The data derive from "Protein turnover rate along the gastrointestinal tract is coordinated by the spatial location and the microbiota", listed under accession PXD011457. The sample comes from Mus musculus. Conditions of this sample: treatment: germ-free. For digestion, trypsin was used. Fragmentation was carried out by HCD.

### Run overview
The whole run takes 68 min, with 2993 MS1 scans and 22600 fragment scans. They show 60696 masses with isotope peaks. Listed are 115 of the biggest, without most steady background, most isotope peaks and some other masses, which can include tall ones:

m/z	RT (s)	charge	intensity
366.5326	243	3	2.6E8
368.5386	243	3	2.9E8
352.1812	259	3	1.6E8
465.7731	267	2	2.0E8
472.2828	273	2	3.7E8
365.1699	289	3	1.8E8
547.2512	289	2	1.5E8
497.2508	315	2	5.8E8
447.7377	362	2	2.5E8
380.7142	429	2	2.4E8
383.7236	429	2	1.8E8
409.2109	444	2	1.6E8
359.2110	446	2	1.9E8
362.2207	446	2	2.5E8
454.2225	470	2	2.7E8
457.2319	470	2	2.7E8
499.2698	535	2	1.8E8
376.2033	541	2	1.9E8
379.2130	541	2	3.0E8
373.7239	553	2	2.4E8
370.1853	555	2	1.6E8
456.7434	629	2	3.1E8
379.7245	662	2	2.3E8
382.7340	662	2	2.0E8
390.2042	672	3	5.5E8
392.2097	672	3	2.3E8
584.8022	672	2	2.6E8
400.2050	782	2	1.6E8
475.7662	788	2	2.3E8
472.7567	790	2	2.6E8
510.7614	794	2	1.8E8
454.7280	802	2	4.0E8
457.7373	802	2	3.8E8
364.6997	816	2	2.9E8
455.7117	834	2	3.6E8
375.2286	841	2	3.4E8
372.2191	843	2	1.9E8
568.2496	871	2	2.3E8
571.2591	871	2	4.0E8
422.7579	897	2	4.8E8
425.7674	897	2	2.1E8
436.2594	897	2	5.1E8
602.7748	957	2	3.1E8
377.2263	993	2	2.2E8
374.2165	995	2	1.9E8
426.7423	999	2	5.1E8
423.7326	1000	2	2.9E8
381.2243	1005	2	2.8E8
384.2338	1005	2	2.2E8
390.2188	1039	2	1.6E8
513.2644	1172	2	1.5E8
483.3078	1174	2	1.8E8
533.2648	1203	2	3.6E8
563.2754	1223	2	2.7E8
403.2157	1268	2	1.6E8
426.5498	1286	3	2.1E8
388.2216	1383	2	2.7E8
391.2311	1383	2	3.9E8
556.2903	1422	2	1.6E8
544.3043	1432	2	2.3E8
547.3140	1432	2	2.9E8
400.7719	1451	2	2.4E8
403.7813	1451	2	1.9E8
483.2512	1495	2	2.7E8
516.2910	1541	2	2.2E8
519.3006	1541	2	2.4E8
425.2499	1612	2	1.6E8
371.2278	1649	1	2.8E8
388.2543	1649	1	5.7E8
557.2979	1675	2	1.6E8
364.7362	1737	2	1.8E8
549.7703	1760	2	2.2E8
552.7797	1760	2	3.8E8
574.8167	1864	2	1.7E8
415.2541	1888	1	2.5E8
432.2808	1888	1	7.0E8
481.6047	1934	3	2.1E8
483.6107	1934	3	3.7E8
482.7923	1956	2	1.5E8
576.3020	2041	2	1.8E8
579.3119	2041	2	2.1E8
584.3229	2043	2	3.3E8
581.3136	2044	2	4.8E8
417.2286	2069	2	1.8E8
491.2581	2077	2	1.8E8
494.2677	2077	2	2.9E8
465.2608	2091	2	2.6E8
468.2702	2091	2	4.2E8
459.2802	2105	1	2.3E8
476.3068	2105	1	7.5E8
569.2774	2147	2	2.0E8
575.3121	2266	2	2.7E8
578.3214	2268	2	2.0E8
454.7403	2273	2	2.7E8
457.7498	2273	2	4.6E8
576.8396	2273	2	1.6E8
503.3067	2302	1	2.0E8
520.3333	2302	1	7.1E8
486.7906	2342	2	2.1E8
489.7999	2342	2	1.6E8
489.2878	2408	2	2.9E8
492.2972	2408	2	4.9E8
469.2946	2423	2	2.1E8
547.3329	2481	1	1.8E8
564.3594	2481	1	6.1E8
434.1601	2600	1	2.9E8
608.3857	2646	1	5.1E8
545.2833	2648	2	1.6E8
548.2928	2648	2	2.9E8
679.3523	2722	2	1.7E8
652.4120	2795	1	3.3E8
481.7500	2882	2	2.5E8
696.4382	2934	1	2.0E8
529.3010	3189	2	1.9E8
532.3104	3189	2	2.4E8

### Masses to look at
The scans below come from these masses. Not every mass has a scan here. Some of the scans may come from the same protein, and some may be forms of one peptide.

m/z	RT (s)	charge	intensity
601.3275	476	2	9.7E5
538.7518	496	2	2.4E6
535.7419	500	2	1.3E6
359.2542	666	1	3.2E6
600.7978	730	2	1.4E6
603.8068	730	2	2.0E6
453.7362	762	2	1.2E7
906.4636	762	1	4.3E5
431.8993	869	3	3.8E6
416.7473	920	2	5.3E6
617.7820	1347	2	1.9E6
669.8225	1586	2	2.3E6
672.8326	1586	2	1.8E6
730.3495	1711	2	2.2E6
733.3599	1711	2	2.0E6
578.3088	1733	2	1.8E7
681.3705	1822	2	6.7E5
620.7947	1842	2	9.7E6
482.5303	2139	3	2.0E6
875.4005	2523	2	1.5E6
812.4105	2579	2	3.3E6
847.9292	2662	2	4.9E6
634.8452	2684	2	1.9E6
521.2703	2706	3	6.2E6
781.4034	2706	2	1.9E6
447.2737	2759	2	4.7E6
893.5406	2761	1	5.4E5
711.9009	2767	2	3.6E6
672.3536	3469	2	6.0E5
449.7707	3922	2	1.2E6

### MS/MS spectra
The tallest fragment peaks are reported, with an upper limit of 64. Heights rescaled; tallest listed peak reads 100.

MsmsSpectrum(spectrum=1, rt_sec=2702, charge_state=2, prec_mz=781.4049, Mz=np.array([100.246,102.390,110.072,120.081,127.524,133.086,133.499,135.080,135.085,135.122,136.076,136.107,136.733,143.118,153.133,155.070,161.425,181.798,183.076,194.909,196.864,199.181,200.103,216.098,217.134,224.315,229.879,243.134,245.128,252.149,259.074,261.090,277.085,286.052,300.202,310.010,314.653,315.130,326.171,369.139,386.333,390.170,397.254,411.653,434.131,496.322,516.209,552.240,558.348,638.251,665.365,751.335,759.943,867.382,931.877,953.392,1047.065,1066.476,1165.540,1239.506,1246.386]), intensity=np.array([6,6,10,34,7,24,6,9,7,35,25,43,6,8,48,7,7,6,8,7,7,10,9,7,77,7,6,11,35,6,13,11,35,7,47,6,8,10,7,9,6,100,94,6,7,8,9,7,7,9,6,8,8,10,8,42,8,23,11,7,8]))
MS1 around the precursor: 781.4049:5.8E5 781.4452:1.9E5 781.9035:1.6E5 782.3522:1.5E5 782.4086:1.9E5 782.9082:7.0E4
Fragment assignments: 153.133 [y1 +K(+6.02)] | 300.202 [y2 +F] | 397.254 [y3 +P] | 496.322 [y4 +V] | 200.103 [b2 +AQ] | 315.130 [b3 +D] | 638.251 [b6 +EGH] | 751.335 [b7 +L] | 953.392 [b9 +SD] | 1066.476 [b10 +I] | 1165.540 [b11 +V] | 135.122 [y1-H2O] | 136.107 [y1-NH3] | 183.076 [b2-NH3] | 110.072 [immonium H] | 120.081 [immonium F]
Interpretation: AQDEGHLSDIVPFK(+6.02), probability 0.99
Source protein: Trifunctional enzyme subunit beta, mitochondrial (Hadhb, Q99JY0)

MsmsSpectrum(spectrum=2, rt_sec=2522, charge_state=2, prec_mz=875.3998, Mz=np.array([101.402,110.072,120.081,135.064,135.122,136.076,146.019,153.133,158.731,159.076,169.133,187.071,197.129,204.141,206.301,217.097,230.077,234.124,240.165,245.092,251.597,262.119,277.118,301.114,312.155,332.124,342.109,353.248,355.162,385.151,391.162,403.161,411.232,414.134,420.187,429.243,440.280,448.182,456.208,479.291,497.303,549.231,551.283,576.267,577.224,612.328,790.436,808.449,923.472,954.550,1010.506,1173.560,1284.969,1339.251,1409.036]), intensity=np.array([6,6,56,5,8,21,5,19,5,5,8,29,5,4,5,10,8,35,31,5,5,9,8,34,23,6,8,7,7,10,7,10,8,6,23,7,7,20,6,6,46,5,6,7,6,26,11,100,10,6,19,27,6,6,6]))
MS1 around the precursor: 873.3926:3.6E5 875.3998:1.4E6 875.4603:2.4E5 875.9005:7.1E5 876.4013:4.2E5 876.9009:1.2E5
Fragment assignments: 153.133 [y1 +K(+6.02)] | 240.165 [y2 +S] | 353.248 [y3 +I] | 440.280 [y4 +S] | 497.303 [y5 +G] | 612.328 [y6 +D] | 808.449 [y8 +PV] | 923.472 [y9 +D] | 1010.506 [y10 +S] | 1173.560 [y11 +Y] | 187.071 [b2 +AD] | 301.114 [b3 +N] | 448.182 [b4 +F] | 577.224 [b5 +E] | 135.122 [y1-H2O] | 479.291 [y5-H2O] | 790.436 [y8-H2O] | 159.076 [a2] | 420.187 [a4] | 549.231 [a5] | 169.133 [internal PV-CO] | 197.129 [internal PV] | 230.077 [internal DN] | 234.124 [internal NF-CO] | 262.119 [internal NF] | 277.118 [internal FE] | 312.155 [internal DPV] | 391.162 [internal NFE] | 456.208 [internal PVDGS] | 120.081 [immonium F] | 136.076 [immonium Y]
Interpretation: ADNFEYSDPVDGSISK(+6.02), probability 0.99
Source protein: Phosphoglucomutase-1 (Pgm1, Q9D0F9)

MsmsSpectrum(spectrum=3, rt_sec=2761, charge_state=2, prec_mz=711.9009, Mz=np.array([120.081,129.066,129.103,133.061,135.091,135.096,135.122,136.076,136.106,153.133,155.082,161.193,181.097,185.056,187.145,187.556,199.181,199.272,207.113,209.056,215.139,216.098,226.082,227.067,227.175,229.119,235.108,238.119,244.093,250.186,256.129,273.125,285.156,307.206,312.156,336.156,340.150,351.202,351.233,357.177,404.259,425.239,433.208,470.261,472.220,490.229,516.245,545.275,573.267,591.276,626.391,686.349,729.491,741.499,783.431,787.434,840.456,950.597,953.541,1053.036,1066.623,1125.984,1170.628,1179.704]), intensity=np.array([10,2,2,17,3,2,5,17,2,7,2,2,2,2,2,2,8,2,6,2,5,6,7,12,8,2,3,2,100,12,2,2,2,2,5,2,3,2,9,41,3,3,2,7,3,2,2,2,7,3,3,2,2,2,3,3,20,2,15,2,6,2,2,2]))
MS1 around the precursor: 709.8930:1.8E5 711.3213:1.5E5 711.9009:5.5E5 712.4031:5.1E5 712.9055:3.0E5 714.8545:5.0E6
Fragment assignments: 153.133 [y1 +K(+6.02)] | 250.186 [y2 +P] | 351.233 [y3 +T] | 783.431 [y7] | 840.456 [y8 +G] | 953.541 [y9 +L] | 1066.623 [y10 +L] | 1179.704 [y11 +L] | 244.093 [b2 +DQ] | 357.177 [b3 +L] | 470.261 [b4 +L] | 135.122 [y1-H2O] | 136.106 [y1-NH3] | 404.259 [y4-H2O] | 226.082 [b2-H2O] | 227.067 [b2-NH3] | 340.150 [b3-NH3] | 216.098 [a2] | 155.082 [internal GP] | 199.181 [internal LL-CO] | 207.113 [internal YA-CO] | 227.175 [internal LL] | 235.108 [internal YA] | 238.119 [internal GPT-H2O] | 256.129 [internal GPT] | 336.156 [internal TYA] | 433.208 [internal PTYA] | 136.076 [immonium Y]
Interpretation: DQLLLGPTYATPK(+6.02), probability 0.99
Source protein: Trifunctional enzyme subunit beta, mitochondrial (Hadhb, Q99JY0)

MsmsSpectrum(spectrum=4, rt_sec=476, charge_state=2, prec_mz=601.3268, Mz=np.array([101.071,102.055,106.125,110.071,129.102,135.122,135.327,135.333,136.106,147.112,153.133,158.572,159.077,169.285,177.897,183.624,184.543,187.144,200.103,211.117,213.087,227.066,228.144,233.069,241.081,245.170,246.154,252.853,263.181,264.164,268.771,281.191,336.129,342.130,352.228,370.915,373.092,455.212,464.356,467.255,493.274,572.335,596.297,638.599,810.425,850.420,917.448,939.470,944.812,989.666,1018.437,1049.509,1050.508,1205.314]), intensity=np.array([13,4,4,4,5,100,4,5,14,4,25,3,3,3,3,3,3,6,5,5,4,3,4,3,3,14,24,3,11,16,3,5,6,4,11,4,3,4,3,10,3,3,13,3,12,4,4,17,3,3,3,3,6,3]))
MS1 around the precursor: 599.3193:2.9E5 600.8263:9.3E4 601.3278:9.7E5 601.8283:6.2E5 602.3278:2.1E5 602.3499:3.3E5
Fragment assignments: 153.133 [y1 +K(+6.02)] | 281.191 [y2 +Q] | 352.228 [y3 +A] | 467.255 [y4 +D] | 596.297 [y5 +E] | 810.425 [y7 +TI] | 939.470 [y8 +E] | 263.181 [b2 +K(+6.02)Q] | 493.274 [b4 +ET] | 850.420 [b7 +IED] | 1049.509 [b9 +AQ] | 135.122 [y1-H2O] | 136.106 [y1-NH3] | 264.164 [y2-NH3] | 1050.508 [y9-NH3] | 245.170 [b2-H2O] | 246.154 [b2-NH3] | 200.103 [internal AQ] | 101.071 [immonium Q] | 102.055 [immonium E]
Interpretation: K(+6.02)QETIEDAQK(+6.02), probability 0.99
Source protein: Caspase-8 (Casp8, O89110)

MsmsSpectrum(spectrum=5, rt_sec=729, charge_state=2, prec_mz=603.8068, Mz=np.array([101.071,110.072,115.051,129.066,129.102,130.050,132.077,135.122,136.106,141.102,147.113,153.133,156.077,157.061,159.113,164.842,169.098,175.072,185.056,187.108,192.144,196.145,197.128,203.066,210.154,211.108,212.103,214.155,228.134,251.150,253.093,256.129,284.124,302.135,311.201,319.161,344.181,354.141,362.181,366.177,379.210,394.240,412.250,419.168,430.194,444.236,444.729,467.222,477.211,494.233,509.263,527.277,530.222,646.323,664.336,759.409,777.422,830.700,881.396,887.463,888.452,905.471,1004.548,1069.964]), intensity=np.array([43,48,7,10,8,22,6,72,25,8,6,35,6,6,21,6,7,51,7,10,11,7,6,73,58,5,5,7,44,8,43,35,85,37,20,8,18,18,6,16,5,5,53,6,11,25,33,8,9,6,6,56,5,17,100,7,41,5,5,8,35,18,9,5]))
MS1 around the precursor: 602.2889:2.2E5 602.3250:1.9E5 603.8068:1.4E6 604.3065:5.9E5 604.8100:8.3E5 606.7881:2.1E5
Fragment assignments: 153.133 [y1 +K(+6.02)] | 210.154 [y2 +G] | 311.201 [y3 +T] | 412.250 [y4 +T] | 527.277 [y5 +D] | 664.336 [y6 +H] | 777.422 [y7 +I] | 905.471 [y8 +Q] | 1004.548 [y9 +V] | 203.066 [b2 +DS] | 302.135 [b3 +V] | 430.194 [b4 +Q] | 135.122 [y1-H2O] | 136.106 [y1-NH3] | 192.144 [y2-H2O] | 394.240 [y4-H2O] | 509.263 [y5-H2O] | 646.323 [y6-H2O] | 759.409 [y7-H2O] | 887.463 [y8-H2O] | 888.452 [y8-NH3] | 444.236 [y8-H2O²⁺] | 444.729 [y8-NH3²⁺] | 185.056 [b2-H2O] | 284.124 [b3-H2O] | 175.072 [a2] | 159.113 [internal SV-CO] | 169.098 [internal SV-H2O] | 187.108 [internal SV] | 228.134 [internal VQ] | 251.150 [internal IH] | 253.093 [internal HD] | 354.141 [internal HDT] | 366.177 [internal IHD] | 379.210 [internal QIH] | 467.222 [internal IHDT] | 494.233 [internal QIHD] | 101.071 [immonium Q] | 110.072 [immonium H]
Interpretation: DSVQIHDTTGK(+6.02), probability 0.99
Source protein: Fibrinogen gamma chain (Fgg, Q8VCM7)

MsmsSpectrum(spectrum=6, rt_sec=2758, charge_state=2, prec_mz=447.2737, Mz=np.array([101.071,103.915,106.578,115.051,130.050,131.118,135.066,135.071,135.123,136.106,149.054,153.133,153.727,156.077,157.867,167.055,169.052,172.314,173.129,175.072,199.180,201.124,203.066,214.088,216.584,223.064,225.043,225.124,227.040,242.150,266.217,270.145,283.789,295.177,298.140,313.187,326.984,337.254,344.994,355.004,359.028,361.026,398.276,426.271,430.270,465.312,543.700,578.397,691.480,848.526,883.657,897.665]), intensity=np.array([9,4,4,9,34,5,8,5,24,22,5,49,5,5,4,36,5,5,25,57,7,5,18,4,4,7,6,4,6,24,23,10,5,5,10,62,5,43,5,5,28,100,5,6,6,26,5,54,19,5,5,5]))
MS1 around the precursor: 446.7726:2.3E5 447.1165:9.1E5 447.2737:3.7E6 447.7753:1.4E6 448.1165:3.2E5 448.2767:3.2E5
Fragment assignments: 153.133 [y1 +K(+6.02)] | 266.217 [y2 +L] | 337.254 [y3 +A] | 465.312 [y4 +Q] | 578.397 [y5 +L] | 691.480 [y6 +L] | 203.066 [b2 +DS] | 135.123 [y1-H2O] | 136.106 [y1-NH3] | 298.140 [b3-H2O] | 175.072 [a2] | 313.187 [internal LQA] | 426.271 [internal LLQA] | 101.071 [immonium Q]
Interpretation: DSLLQALK(+6.02), probability 0.99
Source protein: Apoptosis-associated speck-like protein containing a CARD (Pycard, Q9EPB4) (or a close relative)

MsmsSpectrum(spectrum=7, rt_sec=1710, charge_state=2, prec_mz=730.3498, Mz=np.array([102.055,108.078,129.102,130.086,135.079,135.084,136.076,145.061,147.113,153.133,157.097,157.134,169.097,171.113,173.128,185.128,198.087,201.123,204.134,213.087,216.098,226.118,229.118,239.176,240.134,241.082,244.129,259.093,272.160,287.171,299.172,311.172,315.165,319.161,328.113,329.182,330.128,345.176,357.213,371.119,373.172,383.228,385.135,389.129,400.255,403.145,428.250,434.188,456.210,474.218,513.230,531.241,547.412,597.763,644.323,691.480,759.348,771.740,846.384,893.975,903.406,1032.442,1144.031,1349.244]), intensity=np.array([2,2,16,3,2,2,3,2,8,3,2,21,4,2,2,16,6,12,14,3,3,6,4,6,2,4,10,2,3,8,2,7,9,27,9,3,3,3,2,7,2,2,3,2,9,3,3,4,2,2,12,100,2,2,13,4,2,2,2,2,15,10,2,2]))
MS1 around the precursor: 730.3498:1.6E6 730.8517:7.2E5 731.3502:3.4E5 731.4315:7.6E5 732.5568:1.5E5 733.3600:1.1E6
Fragment assignments: 147.113 [y1 +K] | 204.134 [y2 +G] | 319.161 [y3 +D] | 434.188 [y4 +D] | 531.241 [y5 +P] | 644.323 [y6 +I] | 759.348 [y7 +D] | 846.384 [y8 +S] | 903.406 [y9 +G] | 1032.442 [y10 +E] | 185.128 [b2 +LA] | 272.160 [b3 +S] | 329.182 [b4 +G] | 428.250 [b5 +V] | 129.102 [y1-H2O] | 130.086 [y1-NH3] | 513.230 [y5-H2O] | 311.172 [b4-H2O] | 157.134 [a2] | 400.255 [a5] | 145.061 [internal SG] | 157.097 [internal GV] | 198.087 [internal ASG-H2O] | 201.123 [internal VE-CO] | 213.087 [internal PD] | 216.098 [internal ASG] | 226.118 [internal SGV-H2O] | 229.118 [internal VE] | 244.129 [internal SGV] | 315.165 [internal ASGV] | 328.113 [internal PDD] | 373.172 [internal SGVE] | 385.135 [internal PDDG] | 389.129 [internal EGSD] | 102.055 [immonium E]
Interpretation: LASGVEGSDIPDDGK, probability 0.99
Source protein: Serine/threonine-protein kinase OSR1 (Oxsr1, Q6P9R2)

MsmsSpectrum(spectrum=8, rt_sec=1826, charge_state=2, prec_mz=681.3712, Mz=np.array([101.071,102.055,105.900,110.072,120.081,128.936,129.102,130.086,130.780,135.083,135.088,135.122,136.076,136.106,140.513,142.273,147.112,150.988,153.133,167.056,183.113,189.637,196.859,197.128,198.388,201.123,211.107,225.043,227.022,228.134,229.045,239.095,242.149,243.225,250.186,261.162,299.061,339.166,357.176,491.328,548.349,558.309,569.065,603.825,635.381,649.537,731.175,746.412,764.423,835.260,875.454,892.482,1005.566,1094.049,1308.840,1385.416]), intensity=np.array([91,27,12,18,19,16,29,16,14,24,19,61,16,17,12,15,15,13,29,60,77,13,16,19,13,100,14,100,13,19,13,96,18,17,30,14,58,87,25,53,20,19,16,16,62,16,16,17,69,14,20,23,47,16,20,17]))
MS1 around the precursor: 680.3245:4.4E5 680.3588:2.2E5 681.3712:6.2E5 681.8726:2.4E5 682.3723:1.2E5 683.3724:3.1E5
Fragment assignments: 153.133 [y1 +K(+6.02)] | 491.328 [y4 +PQL] | 548.349 [y5 +G] | 635.381 [y6 +S] | 892.482 [y8 +EQ] | 1005.566 [y9 +L] | 357.176 [b3 +EVQ] | 135.122 [y1-H2O] | 136.106 [y1-NH3] | 746.412 [y7-NH3] | 875.454 [y8-NH3] | 558.309 [y10-H2O²⁺] | 211.107 [b2-H2O] | 339.166 [b3-H2O] | 102.055 [a1] | 201.123 [a2] | 101.071 [immonium Q]
Interpretation: EVQLEQSGPQLK(+6.02), probability 0.90 or EVQLQESGPQLK(+6.02), probability 0.05
Two adjacent residues could be the other way round.
Source protein: Immunoglobulin heavy chain variable region (IGHV, Q683Y7)

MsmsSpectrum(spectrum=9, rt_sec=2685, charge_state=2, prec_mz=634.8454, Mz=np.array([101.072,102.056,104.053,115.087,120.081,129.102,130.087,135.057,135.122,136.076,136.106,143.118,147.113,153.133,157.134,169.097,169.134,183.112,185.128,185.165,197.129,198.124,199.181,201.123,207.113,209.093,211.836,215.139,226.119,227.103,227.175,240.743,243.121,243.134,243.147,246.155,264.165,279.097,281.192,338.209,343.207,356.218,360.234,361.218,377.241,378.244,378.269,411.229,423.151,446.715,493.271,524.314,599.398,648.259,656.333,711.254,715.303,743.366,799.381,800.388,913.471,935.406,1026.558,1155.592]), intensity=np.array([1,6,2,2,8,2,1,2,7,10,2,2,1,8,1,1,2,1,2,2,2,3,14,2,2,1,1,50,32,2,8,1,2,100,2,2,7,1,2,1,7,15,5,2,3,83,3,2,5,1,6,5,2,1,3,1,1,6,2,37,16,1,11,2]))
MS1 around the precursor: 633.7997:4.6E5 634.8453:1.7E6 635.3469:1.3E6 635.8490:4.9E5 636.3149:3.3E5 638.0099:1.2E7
Fragment assignments: 153.133 [y1 +K(+6.02)] | 281.192 [y2 +Q] | 378.244 [y3 +P] | 493.271 [y4 +D] | 656.333 [y5 +Y] | 743.366 [y6 +S] | 800.388 [y7 +G] | 913.471 [y8 +L] | 1026.558 [y9 +L] | 1155.592 [y10 +E] | 243.134 [b2 +IE] | 356.218 [b3 +L] | 135.122 [y1-H2O] | 136.106 [y1-NH3] | 264.165 [y2-NH3] | 360.234 [y3-H2O] | 361.218 [y3-NH3] | 338.209 [b3-H2O] | 215.139 [a2] | 198.124 [internal PQ-CO] | 199.181 [internal LL-CO] | 226.119 [internal PQ] | 227.175 [internal LL] | 279.097 [internal YD] | 423.151 [internal GSYD] | 101.072 [immonium Q] | 102.056 [immonium E] | 136.076 [immonium Y]
Interpretation: IELLGSYDPQK(+6.02), probability 0.99
Source protein: Low molecular weight phosphotyrosine protein phosphatase (Acp1, Q9D358)

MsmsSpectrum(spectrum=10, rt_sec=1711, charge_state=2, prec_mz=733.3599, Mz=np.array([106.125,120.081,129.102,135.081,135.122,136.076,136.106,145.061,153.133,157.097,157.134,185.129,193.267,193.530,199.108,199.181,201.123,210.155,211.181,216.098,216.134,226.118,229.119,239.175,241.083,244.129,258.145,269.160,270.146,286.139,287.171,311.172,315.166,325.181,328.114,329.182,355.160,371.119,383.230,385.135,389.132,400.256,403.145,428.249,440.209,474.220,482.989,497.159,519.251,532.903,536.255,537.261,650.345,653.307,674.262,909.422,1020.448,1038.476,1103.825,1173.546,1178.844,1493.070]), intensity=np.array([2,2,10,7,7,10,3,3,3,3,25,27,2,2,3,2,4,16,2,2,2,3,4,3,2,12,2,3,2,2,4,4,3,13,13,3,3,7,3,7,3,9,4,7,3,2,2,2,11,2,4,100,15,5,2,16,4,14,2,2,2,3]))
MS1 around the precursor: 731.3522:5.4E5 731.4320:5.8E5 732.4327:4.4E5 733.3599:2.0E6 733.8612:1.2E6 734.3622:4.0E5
Relative to scan 7, this peptide measures about 6.02 Da heavier. Recurring here: scan 7's b2, b4 and b5. Moved by the same mass: scan 7's y1 to 153.133, y2 to 210.155, y3 to 325.181, y4 to 440.209, y5 to 537.261.
Fragment assignments: 153.133 [y1 +K(+6.02)] | 210.155 [y2 +G] | 325.181 [y3 +D] | 440.209 [y4 +D] | 537.261 [y5 +P] | 650.345 [y6 +I] | 909.422 [y9 +GSD] | 1038.476 [y10 +E] | 185.129 [b2 +LA] | 329.182 [b4 +SG] | 428.249 [b5 +V] | 135.122 [y1-H2O] | 136.106 [y1-NH3] | 519.251 [y5-H2O] | 1020.448 [y10-H2O] | 311.172 [b4-H2O] | 157.134 [a2] | 400.256 [a5] | 129.102 [internal GV-CO] | 145.061 [internal SG] | 157.097 [internal GV] | 201.123 [internal VE-CO] | 216.098 [internal ASG] | 226.118 [internal SGV-H2O] | 229.119 [internal VE] | 244.129 [internal SGV] | 286.139 [internal GVE] | 315.166 [internal ASGV] | 328.114 [internal PDD] | 385.135 [internal PDDG] | 389.132 [internal EGSD]
Interpretation: LASGVEGSDIPDDGK(+6.02), probability 0.99
Source protein: Serine/threonine-protein kinase OSR1 (Oxsr1, Q6P9R2)

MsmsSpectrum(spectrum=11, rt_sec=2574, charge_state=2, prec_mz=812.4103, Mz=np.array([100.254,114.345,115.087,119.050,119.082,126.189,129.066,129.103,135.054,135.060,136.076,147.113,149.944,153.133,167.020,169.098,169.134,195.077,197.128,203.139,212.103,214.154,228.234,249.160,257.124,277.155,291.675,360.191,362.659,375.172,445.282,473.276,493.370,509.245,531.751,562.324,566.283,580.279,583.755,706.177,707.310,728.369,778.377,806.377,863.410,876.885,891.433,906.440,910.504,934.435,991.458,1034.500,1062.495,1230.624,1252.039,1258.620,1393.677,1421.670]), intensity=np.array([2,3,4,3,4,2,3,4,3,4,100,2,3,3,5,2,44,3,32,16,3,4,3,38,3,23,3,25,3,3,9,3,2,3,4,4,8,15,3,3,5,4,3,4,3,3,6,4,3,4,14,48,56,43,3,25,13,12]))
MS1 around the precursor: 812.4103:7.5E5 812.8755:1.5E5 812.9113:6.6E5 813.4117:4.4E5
Fragment assignments: 203.139 [y2 +LA] | 562.324 [y5 +PVY] | 707.310 [b6] | 806.377 [b7 +V] | 863.410 [b8 +G] | 934.435 [b9 +A] | 991.458 [b10 +G] | 1062.495 [b11 +A] | 531.751 [b11²⁺] | 580.279 [b12²⁺ +P] | 1258.620 [b13 +V] | 1421.670 [b14 +Y] | 906.440 [a9] | 1034.500 [a11] | 1230.624 [a13] | 1393.677 [a14] | 257.124 [internal GAGA] | 360.191 [internal PVY] | 473.276 [internal PVYL] | 136.076 [immonium Y]
Interpretation: GNYSERVGAGAPVYLA, probability 0.99
Source protein: Histone H2A type 1-F (Hist1h2af, Q8CGP5) (or a close relative)

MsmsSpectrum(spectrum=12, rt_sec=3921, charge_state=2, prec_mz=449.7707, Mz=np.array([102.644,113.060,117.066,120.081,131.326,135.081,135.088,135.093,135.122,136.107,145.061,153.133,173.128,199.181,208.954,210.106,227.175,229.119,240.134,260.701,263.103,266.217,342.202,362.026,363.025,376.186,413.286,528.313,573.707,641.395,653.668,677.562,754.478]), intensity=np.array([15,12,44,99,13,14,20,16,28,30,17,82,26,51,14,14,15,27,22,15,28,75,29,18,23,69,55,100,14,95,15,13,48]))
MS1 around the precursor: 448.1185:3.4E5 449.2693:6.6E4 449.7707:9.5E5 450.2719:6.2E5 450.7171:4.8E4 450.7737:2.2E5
Fragment assignments: 153.133 [y1 +K(+6.02)] | 266.217 [y2 +L] | 413.286 [y3 +F] | 528.313 [y4 +D] | 641.395 [y5 +L] | 754.478 [y6 +L] | 145.061 [b2 +GS] | 135.122 [y1-H2O] | 136.107 [y1-NH3] | 240.134 [b3-H2O] | 117.066 [a2] | 199.181 [internal LL-CO] | 227.175 [internal LL] | 229.119 [internal LD] | 263.103 [internal DF] | 342.202 [internal LLD] | 376.186 [internal LDF] | 120.081 [immonium F]
Interpretation: GSLLDFLK(+6.02), probability 0.99
Source protein: Tyrosine-protein kinase Yes (Yes1, Q04736) (or a close relative)

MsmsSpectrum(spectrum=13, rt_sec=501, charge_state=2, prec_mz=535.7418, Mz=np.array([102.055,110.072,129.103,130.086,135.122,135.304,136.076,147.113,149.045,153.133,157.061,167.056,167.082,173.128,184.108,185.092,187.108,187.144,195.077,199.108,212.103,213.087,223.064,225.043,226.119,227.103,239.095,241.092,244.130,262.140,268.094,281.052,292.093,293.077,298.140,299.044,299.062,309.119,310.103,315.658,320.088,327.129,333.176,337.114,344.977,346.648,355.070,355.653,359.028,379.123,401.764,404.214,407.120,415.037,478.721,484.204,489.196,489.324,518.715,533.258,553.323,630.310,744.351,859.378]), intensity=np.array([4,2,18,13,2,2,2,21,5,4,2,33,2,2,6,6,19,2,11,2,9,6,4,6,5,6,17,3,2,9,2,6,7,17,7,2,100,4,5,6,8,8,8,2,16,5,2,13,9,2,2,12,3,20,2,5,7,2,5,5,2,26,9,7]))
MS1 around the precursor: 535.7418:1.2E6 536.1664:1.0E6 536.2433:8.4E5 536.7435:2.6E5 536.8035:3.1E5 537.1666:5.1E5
Fragment assignments: 147.113 [y1 +K] | 262.140 [y2 +D] | 333.176 [y3 +A] | 404.214 [y4 +A] | 533.258 [y5 +E] | 630.310 [y6 +P] | 315.658 [y6²⁺] | 744.351 [y7 +N] | 859.378 [y8 +D] | 478.721 [y9²⁺ +P] | 212.103 [b2 +NP] | 327.129 [b3 +D] | 129.103 [y1-H2O] | 130.086 [y1-NH3] | 244.130 [y2-H2O] | 195.077 [b2-NH3] | 309.119 [b3-H2O] | 310.103 [b3-NH3] | 184.108 [a2] | 298.140 [internal PEA] | 484.204 [internal PEAAD] | 102.055 [immonium E]
Interpretation: NPDNPEAADK, probability 0.99
Source protein: DnaJ homolog subfamily C member 5 (Dnajc5, P60904)

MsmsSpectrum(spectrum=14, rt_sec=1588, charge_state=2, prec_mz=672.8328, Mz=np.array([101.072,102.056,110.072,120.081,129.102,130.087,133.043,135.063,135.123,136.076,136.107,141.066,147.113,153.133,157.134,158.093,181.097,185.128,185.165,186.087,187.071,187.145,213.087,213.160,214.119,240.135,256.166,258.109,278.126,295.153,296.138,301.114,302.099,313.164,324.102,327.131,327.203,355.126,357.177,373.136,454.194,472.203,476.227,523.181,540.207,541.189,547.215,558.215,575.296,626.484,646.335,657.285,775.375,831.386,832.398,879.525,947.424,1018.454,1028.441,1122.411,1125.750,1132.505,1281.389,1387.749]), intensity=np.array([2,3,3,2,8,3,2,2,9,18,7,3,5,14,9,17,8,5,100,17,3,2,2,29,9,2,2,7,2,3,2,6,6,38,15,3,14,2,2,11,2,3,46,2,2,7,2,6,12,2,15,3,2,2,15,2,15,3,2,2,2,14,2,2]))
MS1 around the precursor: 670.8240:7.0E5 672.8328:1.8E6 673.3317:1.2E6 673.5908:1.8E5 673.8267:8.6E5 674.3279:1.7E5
Fragment assignments: 153.133 [y1 +K(+6.02)] | 313.164 [y2 +C(+57.02)] | 476.227 [y3 +Y] | 575.296 [y4 +V] | 646.335 [y5 +A] | 775.375 [y6 +E] | 832.398 [y7 +G] | 947.424 [y8 +D] | 1018.454 [y9 +A] | 1132.505 [y10 +N] | 213.160 [b2 +LV] | 327.203 [b3 +N] | 135.123 [y1-H2O] | 136.107 [y1-NH3] | 295.153 [y2-H2O] | 296.138 [y2-NH3] | 185.165 [a2] | 158.093 [internal NA-CO] | 186.087 [internal NA] | 187.071 [internal AD] | 214.119 [internal VN] | 258.109 [internal GEA] | 301.114 [internal NAD] | 302.099 [internal DGE] | 324.102 [internal YC(+57.02)] | 357.177 [internal GEAV] | 373.136 [internal ADGE] | 102.056 [immonium E] | 133.043 [immonium C(cam)] | 136.076 [immonium Y]
Interpretation: LVNADGEAVYC(+57.02)K(+6.02), probability 0.99
Source protein: Catalase (Cat, P24270)

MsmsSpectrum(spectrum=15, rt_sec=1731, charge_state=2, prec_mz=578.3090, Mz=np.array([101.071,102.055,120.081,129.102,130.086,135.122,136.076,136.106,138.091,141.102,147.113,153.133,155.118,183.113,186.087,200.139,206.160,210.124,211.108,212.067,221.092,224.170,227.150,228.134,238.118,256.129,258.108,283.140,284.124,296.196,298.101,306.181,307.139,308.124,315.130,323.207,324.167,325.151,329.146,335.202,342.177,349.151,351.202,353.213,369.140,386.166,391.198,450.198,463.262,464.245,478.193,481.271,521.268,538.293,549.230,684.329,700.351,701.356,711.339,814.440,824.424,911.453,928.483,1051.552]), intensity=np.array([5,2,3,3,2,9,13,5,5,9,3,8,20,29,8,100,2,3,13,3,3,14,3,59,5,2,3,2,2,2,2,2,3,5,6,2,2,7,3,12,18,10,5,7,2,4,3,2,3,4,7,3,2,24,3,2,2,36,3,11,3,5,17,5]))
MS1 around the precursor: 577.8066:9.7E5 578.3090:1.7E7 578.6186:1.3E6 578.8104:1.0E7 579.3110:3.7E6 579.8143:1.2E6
Fragment assignments: 153.133 [y1 +K(+6.02)] | 224.170 [y2 +A] | 353.213 [y3 +E] | 481.271 [y4 +Q] | 538.293 [y5 +G] | 701.356 [y6 +Y] | 814.440 [y7 +I] | 928.483 [y8 +N] | 228.134 [b2 +NL] | 342.177 [b3 +N] | 135.122 [y1-H2O] | 136.106 [y1-NH3] | 206.160 [y2-H2O] | 335.202 [y3-H2O] | 463.262 [y4-H2O] | 464.245 [y4-NH3] | 521.268 [y5-NH3] | 684.329 [y6-NH3] | 911.453 [y8-NH3] | 210.124 [b2-H2O] | 211.108 [b2-NH3] | 324.167 [b3-H2O] | 325.151 [b3-NH3] | 200.139 [a2] | 186.087 [internal GQ] | 221.092 [internal YG] | 258.108 [internal QE] | 315.130 [internal GQE] | 329.146 [internal QEA] | 349.151 [internal YGQ] | 386.166 [internal GQEA] | 391.198 [internal NIY] | 478.193 [internal YGQE] | 101.071 [immonium Q] | 102.055 [immonium E] | 136.076 [immonium Y]
Interpretation: NLNIYGQEAK(+6.02), probability 0.99
Source protein: Cadherin-related family member 2 (Cdhr2, E9Q7P9)

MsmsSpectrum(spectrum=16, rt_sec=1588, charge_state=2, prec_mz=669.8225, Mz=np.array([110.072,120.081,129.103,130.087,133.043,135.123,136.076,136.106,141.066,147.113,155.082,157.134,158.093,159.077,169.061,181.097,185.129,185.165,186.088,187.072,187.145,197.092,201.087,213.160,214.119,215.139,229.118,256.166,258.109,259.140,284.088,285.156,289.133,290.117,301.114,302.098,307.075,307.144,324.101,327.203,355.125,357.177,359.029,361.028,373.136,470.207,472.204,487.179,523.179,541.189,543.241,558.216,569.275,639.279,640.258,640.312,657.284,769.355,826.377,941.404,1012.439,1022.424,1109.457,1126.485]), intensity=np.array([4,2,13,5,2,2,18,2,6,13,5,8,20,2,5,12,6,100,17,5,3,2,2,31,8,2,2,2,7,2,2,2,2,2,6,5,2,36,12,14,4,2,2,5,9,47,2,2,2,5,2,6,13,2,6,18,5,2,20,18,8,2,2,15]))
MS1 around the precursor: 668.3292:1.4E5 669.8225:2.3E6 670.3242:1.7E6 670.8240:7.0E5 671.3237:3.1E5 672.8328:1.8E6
Compared with scan 14, this peptide measures about 6.02 Da lighter. The peaks in common include scan 14's b2 and b3. Shifted by that mass: that scan's y1 to 147.113, y2 to 307.144, y3 to 470.207, y4 to 569.275, y5 to 640.312.
Fragment assignments: 147.113 [y1 +K] | 307.144 [y2 +C(+57.02)] | 470.207 [y3 +Y] | 569.275 [y4 +V] | 640.312 [y5 +A] | 769.355 [y6 +E] | 826.377 [y7 +G] | 941.404 [y8 +D] | 1012.439 [y9 +A] | 1126.485 [y10 +N] | 213.160 [b2 +LV] | 327.203 [b3 +N] | 129.103 [y1-H2O] | 130.087 [y1-NH3] | 289.133 [y2-H2O] | 290.117 [y2-NH3] | 1109.457 [y10-NH3] | 185.165 [a2] | 158.093 [internal NA-CO] | 159.077 [internal AD-CO] | 186.088 [internal NA] | 187.072 [internal AD] | 201.087 [internal EA] | 214.119 [internal VN] | 258.109 [internal GEA] | 284.088 [internal DGE-H2O] | 285.156 [internal VNA] | 301.114 [internal NAD] | 302.098 [internal DGE] | 324.101 [internal YC(+57.02)] | 357.177 [internal GEAV] | 373.136 [internal ADGE] | 133.043 [immonium C(cam)] | 136.076 [immonium Y]
Interpretation: LVNADGEAVYC(+57.02)K, probability 0.99
Source protein: Catalase (Cat, P24270)

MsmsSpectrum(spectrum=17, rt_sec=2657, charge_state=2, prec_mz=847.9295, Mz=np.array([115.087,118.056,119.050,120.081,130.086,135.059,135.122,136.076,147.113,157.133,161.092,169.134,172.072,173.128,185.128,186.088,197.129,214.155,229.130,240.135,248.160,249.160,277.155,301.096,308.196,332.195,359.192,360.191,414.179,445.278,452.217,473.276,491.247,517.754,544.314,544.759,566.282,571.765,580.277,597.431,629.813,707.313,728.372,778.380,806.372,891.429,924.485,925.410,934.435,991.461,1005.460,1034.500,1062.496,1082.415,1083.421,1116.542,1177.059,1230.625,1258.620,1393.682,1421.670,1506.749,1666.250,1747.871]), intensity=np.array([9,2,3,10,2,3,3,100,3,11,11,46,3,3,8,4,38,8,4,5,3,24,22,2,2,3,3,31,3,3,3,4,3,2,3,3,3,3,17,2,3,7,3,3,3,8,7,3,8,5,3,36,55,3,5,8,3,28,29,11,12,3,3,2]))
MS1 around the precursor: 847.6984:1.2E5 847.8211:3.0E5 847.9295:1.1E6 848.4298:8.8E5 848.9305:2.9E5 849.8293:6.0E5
Against scan 11, the neutral mass is about 71.04 Da heavier. Recurring here: scan 11's b6, b7, b9, b10, b11, b12²⁺, b13 and b14.
Fragment assignments: 161.092 [y2 +AA] | 172.072 [b2 +GN] | 707.313 [b6] | 806.372 [b7 +V] | 934.435 [b9 +GA] | 991.461 [b10 +G] | 1062.496 [b11 +A] | 580.277 [b12²⁺ +P] | 1258.620 [b13 +V] | 629.813 [b13²⁺] | 1421.670 [b14 +Y] | 1506.749 [y15-NH3] | 571.765 [b12-NH3²⁺] | 778.380 [a7] | 1034.500 [a11] | 1230.625 [a13] | 1393.682 [a14] | 186.088 [internal GAG] | 360.191 [internal PVY] | 473.276 [internal PVYL] | 544.314 [internal PVYLA] | 136.076 [immonium Y]
Interpretation: GNYSERVGAGAPVYLAA, probability 0.99
Source protein: Histone H2A type 1-F (Hist1h2af, Q8CGP5) (or a close relative)

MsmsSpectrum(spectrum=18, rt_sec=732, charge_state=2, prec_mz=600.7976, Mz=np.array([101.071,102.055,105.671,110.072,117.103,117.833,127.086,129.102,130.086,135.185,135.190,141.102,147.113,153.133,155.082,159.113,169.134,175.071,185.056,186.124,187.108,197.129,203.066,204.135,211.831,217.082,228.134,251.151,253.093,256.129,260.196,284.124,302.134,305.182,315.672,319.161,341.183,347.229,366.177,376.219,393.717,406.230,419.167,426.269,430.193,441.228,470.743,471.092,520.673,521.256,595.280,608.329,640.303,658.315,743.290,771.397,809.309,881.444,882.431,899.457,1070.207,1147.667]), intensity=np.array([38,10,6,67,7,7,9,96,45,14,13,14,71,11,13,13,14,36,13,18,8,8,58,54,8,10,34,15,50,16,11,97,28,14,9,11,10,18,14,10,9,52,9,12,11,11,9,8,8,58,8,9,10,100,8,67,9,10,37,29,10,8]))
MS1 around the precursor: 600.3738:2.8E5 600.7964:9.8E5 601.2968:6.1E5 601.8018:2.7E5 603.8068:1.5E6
Against scan 5, the neutral mass is about 6.02 Da lighter. Recurring here: that scan's b2, b3 and b4. Shifted by that mass: that scan's y1 to 147.113, y2 to 204.135, y3 to 305.182, y4 to 406.230, y5 to 521.256.
Fragment assignments: 147.113 [y1 +K] | 204.135 [y2 +G] | 305.182 [y3 +T] | 406.230 [y4 +T] | 521.256 [y5 +D] | 658.315 [y6 +H] | 771.397 [y7 +I] | 899.457 [y8 +Q] | 203.066 [b2 +DS] | 302.134 [b3 +V] | 430.193 [b4 +Q] | 129.102 [y1-H2O] | 130.086 [y1-NH3] | 186.124 [y2-H2O] | 187.108 [y2-NH3] | 640.303 [y6-H2O] | 881.444 [y8-H2O] | 882.431 [y8-NH3] | 441.228 [y8-H2O²⁺] | 185.056 [b2-H2O] | 284.124 [b3-H2O] | 175.071 [a2] | 217.082 [internal DT] | 228.134 [internal VQ] | 251.151 [internal IH] | 253.093 [internal HD] | 366.177 [internal IHD] | 101.071 [immonium Q] | 110.072 [immonium H]
Interpretation: DSVQIHDTTGK, probability 0.99
Source protein: Fibrinogen gamma chain (Fgg, Q8VCM7)

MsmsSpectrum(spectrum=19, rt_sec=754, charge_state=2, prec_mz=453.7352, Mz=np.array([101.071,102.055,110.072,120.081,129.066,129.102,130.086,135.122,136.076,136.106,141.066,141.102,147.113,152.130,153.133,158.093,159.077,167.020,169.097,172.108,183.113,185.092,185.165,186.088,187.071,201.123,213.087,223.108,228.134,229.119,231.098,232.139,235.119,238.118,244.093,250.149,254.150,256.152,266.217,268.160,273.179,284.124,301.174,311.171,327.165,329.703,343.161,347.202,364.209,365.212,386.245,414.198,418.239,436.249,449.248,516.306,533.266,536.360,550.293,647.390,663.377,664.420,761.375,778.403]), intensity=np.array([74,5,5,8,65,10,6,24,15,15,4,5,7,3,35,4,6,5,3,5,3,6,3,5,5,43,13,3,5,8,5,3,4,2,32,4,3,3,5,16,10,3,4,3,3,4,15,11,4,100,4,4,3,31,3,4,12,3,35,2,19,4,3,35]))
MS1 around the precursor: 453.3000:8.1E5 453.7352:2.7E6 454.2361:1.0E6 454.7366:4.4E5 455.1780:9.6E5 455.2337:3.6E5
Fragment assignments: 153.133 [y1 +K(+6.02)] | 268.160 [y2 +D] | 365.212 [y3 +P] | 436.249 [y4 +A] | 550.293 [y5 +N] | 663.377 [y6 +I] | 778.403 [y7 +D] | 129.066 [b2 +GA] | 244.093 [b3 +D] | 135.122 [y1-H2O] | 136.106 [y1-NH3] | 250.149 [y2-H2O] | 347.202 [y3-H2O] | 418.239 [y4-H2O] | 533.266 [y5-NH3] | 761.375 [y7-NH3] | 101.071 [a2] | 141.102 [internal AP-CO] | 158.093 [internal NA-CO] | 159.077 [internal AD-CO] | 169.097 [internal AP] | 185.092 [internal PD-CO] | 186.088 [internal NA] | 187.071 [internal AD] | 201.123 [internal DI-CO] | 213.087 [internal PD] | 228.134 [internal IN] | 229.119 [internal DI] | 284.124 [internal APD] | 343.161 [internal DIN] | 414.198 [internal ADIN]
Interpretation: GADINAPDK(+6.02), probability 0.99
Source protein: Myotrophin (Mtpn, P62774)

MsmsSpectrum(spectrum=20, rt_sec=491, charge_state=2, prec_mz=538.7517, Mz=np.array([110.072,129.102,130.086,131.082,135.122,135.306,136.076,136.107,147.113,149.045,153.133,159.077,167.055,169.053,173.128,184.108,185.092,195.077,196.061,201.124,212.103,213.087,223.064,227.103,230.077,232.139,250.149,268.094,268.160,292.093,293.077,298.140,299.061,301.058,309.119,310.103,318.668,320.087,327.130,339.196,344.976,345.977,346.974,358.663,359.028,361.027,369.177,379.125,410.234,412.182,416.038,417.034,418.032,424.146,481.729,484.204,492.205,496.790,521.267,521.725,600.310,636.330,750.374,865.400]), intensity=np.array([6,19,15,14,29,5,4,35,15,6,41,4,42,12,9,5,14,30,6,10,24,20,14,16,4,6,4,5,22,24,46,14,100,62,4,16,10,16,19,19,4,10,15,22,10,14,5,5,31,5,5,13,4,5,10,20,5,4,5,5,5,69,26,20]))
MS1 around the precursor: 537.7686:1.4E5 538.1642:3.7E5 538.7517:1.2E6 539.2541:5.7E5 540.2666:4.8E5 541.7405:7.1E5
Compared with scan 13, this peptide measures about 6.02 Da heavier. The peaks in common include that scan's b2 and b3. Moved by the same mass: scan 13's y1 to 153.133, y2 to 268.160, y3 to 339.196, y4 to 410.234, y6 to 636.330.
Fragment assignments: 153.133 [y1 +K(+6.02)] | 268.160 [y2 +D] | 339.196 [y3 +A] | 410.234 [y4 +A] | 636.330 [y6 +PE] | 318.668 [y6²⁺] | 750.374 [y7 +N] | 865.400 [y8 +D] | 481.729 [y9²⁺ +P] | 212.103 [b2 +NP] | 327.130 [b3 +D] | 135.122 [y1-H2O] | 136.107 [y1-NH3] | 250.149 [y2-H2O] | 521.267 [y5-H2O] | 195.077 [b2-NH3] | 309.119 [b3-H2O] | 310.103 [b3-NH3] | 424.146 [b4-NH3] | 184.108 [a2] | 298.140 [internal PEA] | 369.177 [internal PEAA] | 412.182 [internal NPEA] | 484.204 [internal PEAAD]
Interpretation: NPDNPEAADK(+6.02), probability 0.99
Source protein: DnaJ homolog subfamily C member 5 (Dnajc5, P60904)

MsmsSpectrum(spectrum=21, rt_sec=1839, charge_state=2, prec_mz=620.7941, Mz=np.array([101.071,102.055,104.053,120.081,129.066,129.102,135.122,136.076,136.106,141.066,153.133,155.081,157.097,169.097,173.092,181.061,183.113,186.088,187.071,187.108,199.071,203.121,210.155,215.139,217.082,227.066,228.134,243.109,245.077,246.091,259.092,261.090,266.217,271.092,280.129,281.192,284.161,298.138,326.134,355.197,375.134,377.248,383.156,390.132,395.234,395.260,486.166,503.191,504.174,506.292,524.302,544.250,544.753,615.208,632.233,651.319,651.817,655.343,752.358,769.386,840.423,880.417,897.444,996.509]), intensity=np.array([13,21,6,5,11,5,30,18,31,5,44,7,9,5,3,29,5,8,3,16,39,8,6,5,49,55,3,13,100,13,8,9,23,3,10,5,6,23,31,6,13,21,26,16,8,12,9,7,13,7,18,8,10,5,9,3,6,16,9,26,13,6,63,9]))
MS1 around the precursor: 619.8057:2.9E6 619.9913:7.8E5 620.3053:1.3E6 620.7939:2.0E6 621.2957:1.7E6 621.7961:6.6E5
Fragment assignments: 153.133 [y1 +K(+6.02)] | 266.217 [y2 +I] | 395.260 [y3 +E] | 524.302 [y4 +E] | 655.343 [y5 +M] | 769.386 [y6 +N] | 840.423 [y7 +A] | 897.444 [y8 +G] | 996.509 [y9 +V] | 245.077 [b2 +ED] | 135.122 [y1-H2O] | 136.106 [y1-NH3] | 377.248 [y3-H2O] | 506.292 [y4-H2O] | 752.358 [y6-NH3] | 880.417 [y8-NH3] | 227.066 [b2-H2O] | 326.134 [b3-H2O] | 383.156 [b4-H2O] | 102.055 [a1] | 217.082 [a2] | 101.071 [internal GA-CO] | 129.066 [internal GA] | 129.102 [internal VG-CO] | 157.097 [internal VG] | 186.088 [internal AN] | 228.134 [internal VGA] | 243.109 [internal GAN] | 246.091 [internal NM] | 259.092 [internal EE] | 261.090 [internal ME] | 375.134 [internal NME] | 390.132 [internal MEE] | 504.174 [internal NMEE] | 104.053 [immonium M]
Interpretation: EDVGANMEEIK(+6.02), probability 0.99
Source protein: Cadherin-related family member 2 (Cdhr2, E9Q7P9)

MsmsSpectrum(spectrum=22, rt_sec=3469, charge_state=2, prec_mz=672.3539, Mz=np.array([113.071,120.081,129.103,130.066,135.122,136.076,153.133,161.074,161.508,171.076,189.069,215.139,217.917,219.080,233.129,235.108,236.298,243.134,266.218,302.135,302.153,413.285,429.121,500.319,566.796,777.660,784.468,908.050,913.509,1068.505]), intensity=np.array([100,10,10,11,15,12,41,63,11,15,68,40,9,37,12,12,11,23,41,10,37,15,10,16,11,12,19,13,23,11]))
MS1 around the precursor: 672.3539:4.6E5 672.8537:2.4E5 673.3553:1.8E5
Fragment assignments: 153.133 [y1 +K(+6.02)] | 266.218 [y2 +L] | 413.285 [y3 +F] | 500.319 [y4 +S] | 784.468 [y7 +GNL] | 913.509 [y8 +E] | 189.069 [b2 +GM] | 302.153 [b3 +L] | 135.122 [y1-H2O] | 161.074 [a2] | 215.139 [internal LE-CO] | 235.108 [internal SF] | 243.134 [internal LE] | 120.081 [immonium F]
Interpretation: GMLEEGNLSFLK(+6.02), probability 0.99
Source protein: Caspase-8 (Casp8, O89110)

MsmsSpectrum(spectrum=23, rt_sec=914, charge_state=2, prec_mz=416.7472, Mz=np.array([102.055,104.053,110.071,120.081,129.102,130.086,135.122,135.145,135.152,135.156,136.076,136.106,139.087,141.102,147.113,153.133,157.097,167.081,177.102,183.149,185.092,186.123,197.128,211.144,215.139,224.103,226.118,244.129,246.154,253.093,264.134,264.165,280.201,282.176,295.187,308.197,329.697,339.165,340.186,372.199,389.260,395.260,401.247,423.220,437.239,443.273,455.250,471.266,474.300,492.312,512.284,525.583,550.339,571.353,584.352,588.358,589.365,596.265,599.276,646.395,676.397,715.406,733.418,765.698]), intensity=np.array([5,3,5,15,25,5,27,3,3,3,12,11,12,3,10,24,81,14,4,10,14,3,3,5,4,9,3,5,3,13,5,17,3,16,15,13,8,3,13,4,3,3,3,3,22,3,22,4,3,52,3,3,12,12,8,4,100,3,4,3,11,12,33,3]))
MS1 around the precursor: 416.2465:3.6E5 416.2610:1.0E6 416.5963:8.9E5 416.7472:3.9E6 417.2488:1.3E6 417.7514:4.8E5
Fragment assignments: 153.133 [y1 +K(+6.02)] | 282.176 [y2 +E] | 395.260 [y3 +L] | 492.312 [y4 +P] | 589.365 [y5 +P] | 295.187 [y5²⁺] | 676.397 [y6 +S] | 733.418 [y7 +G] | 157.097 [b2 +VG] | 244.129 [b3 +S] | 135.122 [y1-H2O] | 136.106 [y1-NH3] | 264.165 [y2-H2O] | 474.300 [y4-H2O] | 571.353 [y5-H2O] | 329.697 [y6-H2O²⁺] | 715.406 [y7-H2O] | 139.087 [b2-H2O] | 226.118 [b3-H2O] | 129.102 [a2] | 167.081 [internal SP-H2O] | 183.149 [internal PL-CO] | 185.092 [internal SP] | 211.144 [internal PL] | 308.197 [internal PPL] | 339.165 [internal GSPP] | 340.186 [internal PLE] | 437.239 [internal PPLE] | 102.055 [immonium E]
Interpretation: VGSPPLEK(+6.02), probability 0.99
Source protein: Trifunctional enzyme subunit beta, mitochondrial (Hadhb, Q99JY0)

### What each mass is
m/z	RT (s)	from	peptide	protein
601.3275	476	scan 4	K(+6.02)QETIEDAQK(+6.02)	Casp8
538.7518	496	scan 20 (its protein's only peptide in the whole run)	NPDNPEAADK(+6.02)	Dnajc5 (rests on one peptide)
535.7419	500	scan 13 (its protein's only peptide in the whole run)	NPDNPEAADK	Dnajc5 (rests on one peptide)
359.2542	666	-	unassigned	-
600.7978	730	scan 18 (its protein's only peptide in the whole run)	DSVQIHDTTGK	Fgg (rests on one peptide)
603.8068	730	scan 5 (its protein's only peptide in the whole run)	DSVQIHDTTGK(+6.02)	Fgg (rests on one peptide)
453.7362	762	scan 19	GADINAPDK(+6.02)	Mtpn
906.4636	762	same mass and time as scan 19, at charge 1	GADINAPDK(+6.02)	Mtpn
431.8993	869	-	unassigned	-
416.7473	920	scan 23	VGSPPLEK(+6.02)	Hadhb
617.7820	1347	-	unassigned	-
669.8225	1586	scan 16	LVNADGEAVYC(+57.02)K	Cat
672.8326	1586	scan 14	LVNADGEAVYC(+57.02)K(+6.02)	Cat
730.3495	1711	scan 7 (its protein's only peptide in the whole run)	LASGVEGSDIPDDGK	Oxsr1 (rests on one peptide)
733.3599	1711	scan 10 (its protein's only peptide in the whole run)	LASGVEGSDIPDDGK(+6.02)	Oxsr1 (rests on one peptide)
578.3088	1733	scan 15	NLNIYGQEAK(+6.02)	Cdhr2
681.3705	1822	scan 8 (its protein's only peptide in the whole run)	EVQLEQSGPQLK(+6.02)	IGHV (rests on one peptide)
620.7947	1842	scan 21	EDVGANMEEIK(+6.02)	Cdhr2
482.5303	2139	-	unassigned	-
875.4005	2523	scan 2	ADNFEYSDPVDGSISK(+6.02)	Pgm1
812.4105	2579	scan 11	GNYSERVGAGAPVYLA	Hist1h2af (or a close relative)
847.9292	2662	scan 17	GNYSERVGAGAPVYLAA	Hist1h2af (or a close relative)
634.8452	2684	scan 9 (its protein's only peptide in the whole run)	IELLGSYDPQK(+6.02)	Acp1 (rests on one peptide)
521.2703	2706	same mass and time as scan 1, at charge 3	AQDEGHLSDIVPFK(+6.02)	Hadhb
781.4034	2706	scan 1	AQDEGHLSDIVPFK(+6.02)	Hadhb
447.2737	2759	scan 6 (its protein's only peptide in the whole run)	DSLLQALK(+6.02)	Pycard (or a close relative) (rests on one peptide)
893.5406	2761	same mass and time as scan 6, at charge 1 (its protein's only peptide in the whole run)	DSLLQALK(+6.02)	Pycard (or a close relative) (rests on one peptide)
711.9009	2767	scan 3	DQLLLGPTYATPK(+6.02)	Hadhb
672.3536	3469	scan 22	GMLEEGNLSFLK(+6.02)	Casp8
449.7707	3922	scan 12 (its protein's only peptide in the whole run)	GSLLDFLK(+6.02)	Yes1 (or a close relative) (rests on one peptide)

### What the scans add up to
- Scans 1, 3 and 23: 3 peptides of Trifunctional enzyme subunit beta, mitochondrial (Hadhb, Q99JY0). These scans cover residues 256-269, 350-362 and 410-417 of its 475 residues.
- Scans 4 and 22: 2 peptides of Caspase-8 (Casp8, O89110). These scans cover residues 34-43 and 52-63 of its 480 residues.
- Scans 11 and 17: 2 peptides of Histone H2A type 1-F (Hist1h2af, Q8CGP5). These scans cover residues 38-54 of its 130 residues. Each could also come from a close relative.
- Scans 15 and 21: 2 peptides of Cadherin-related family member 2 (Cdhr2, E9Q7P9). These scans cover residues 325-334 and 1056-1066 of its 1308 residues.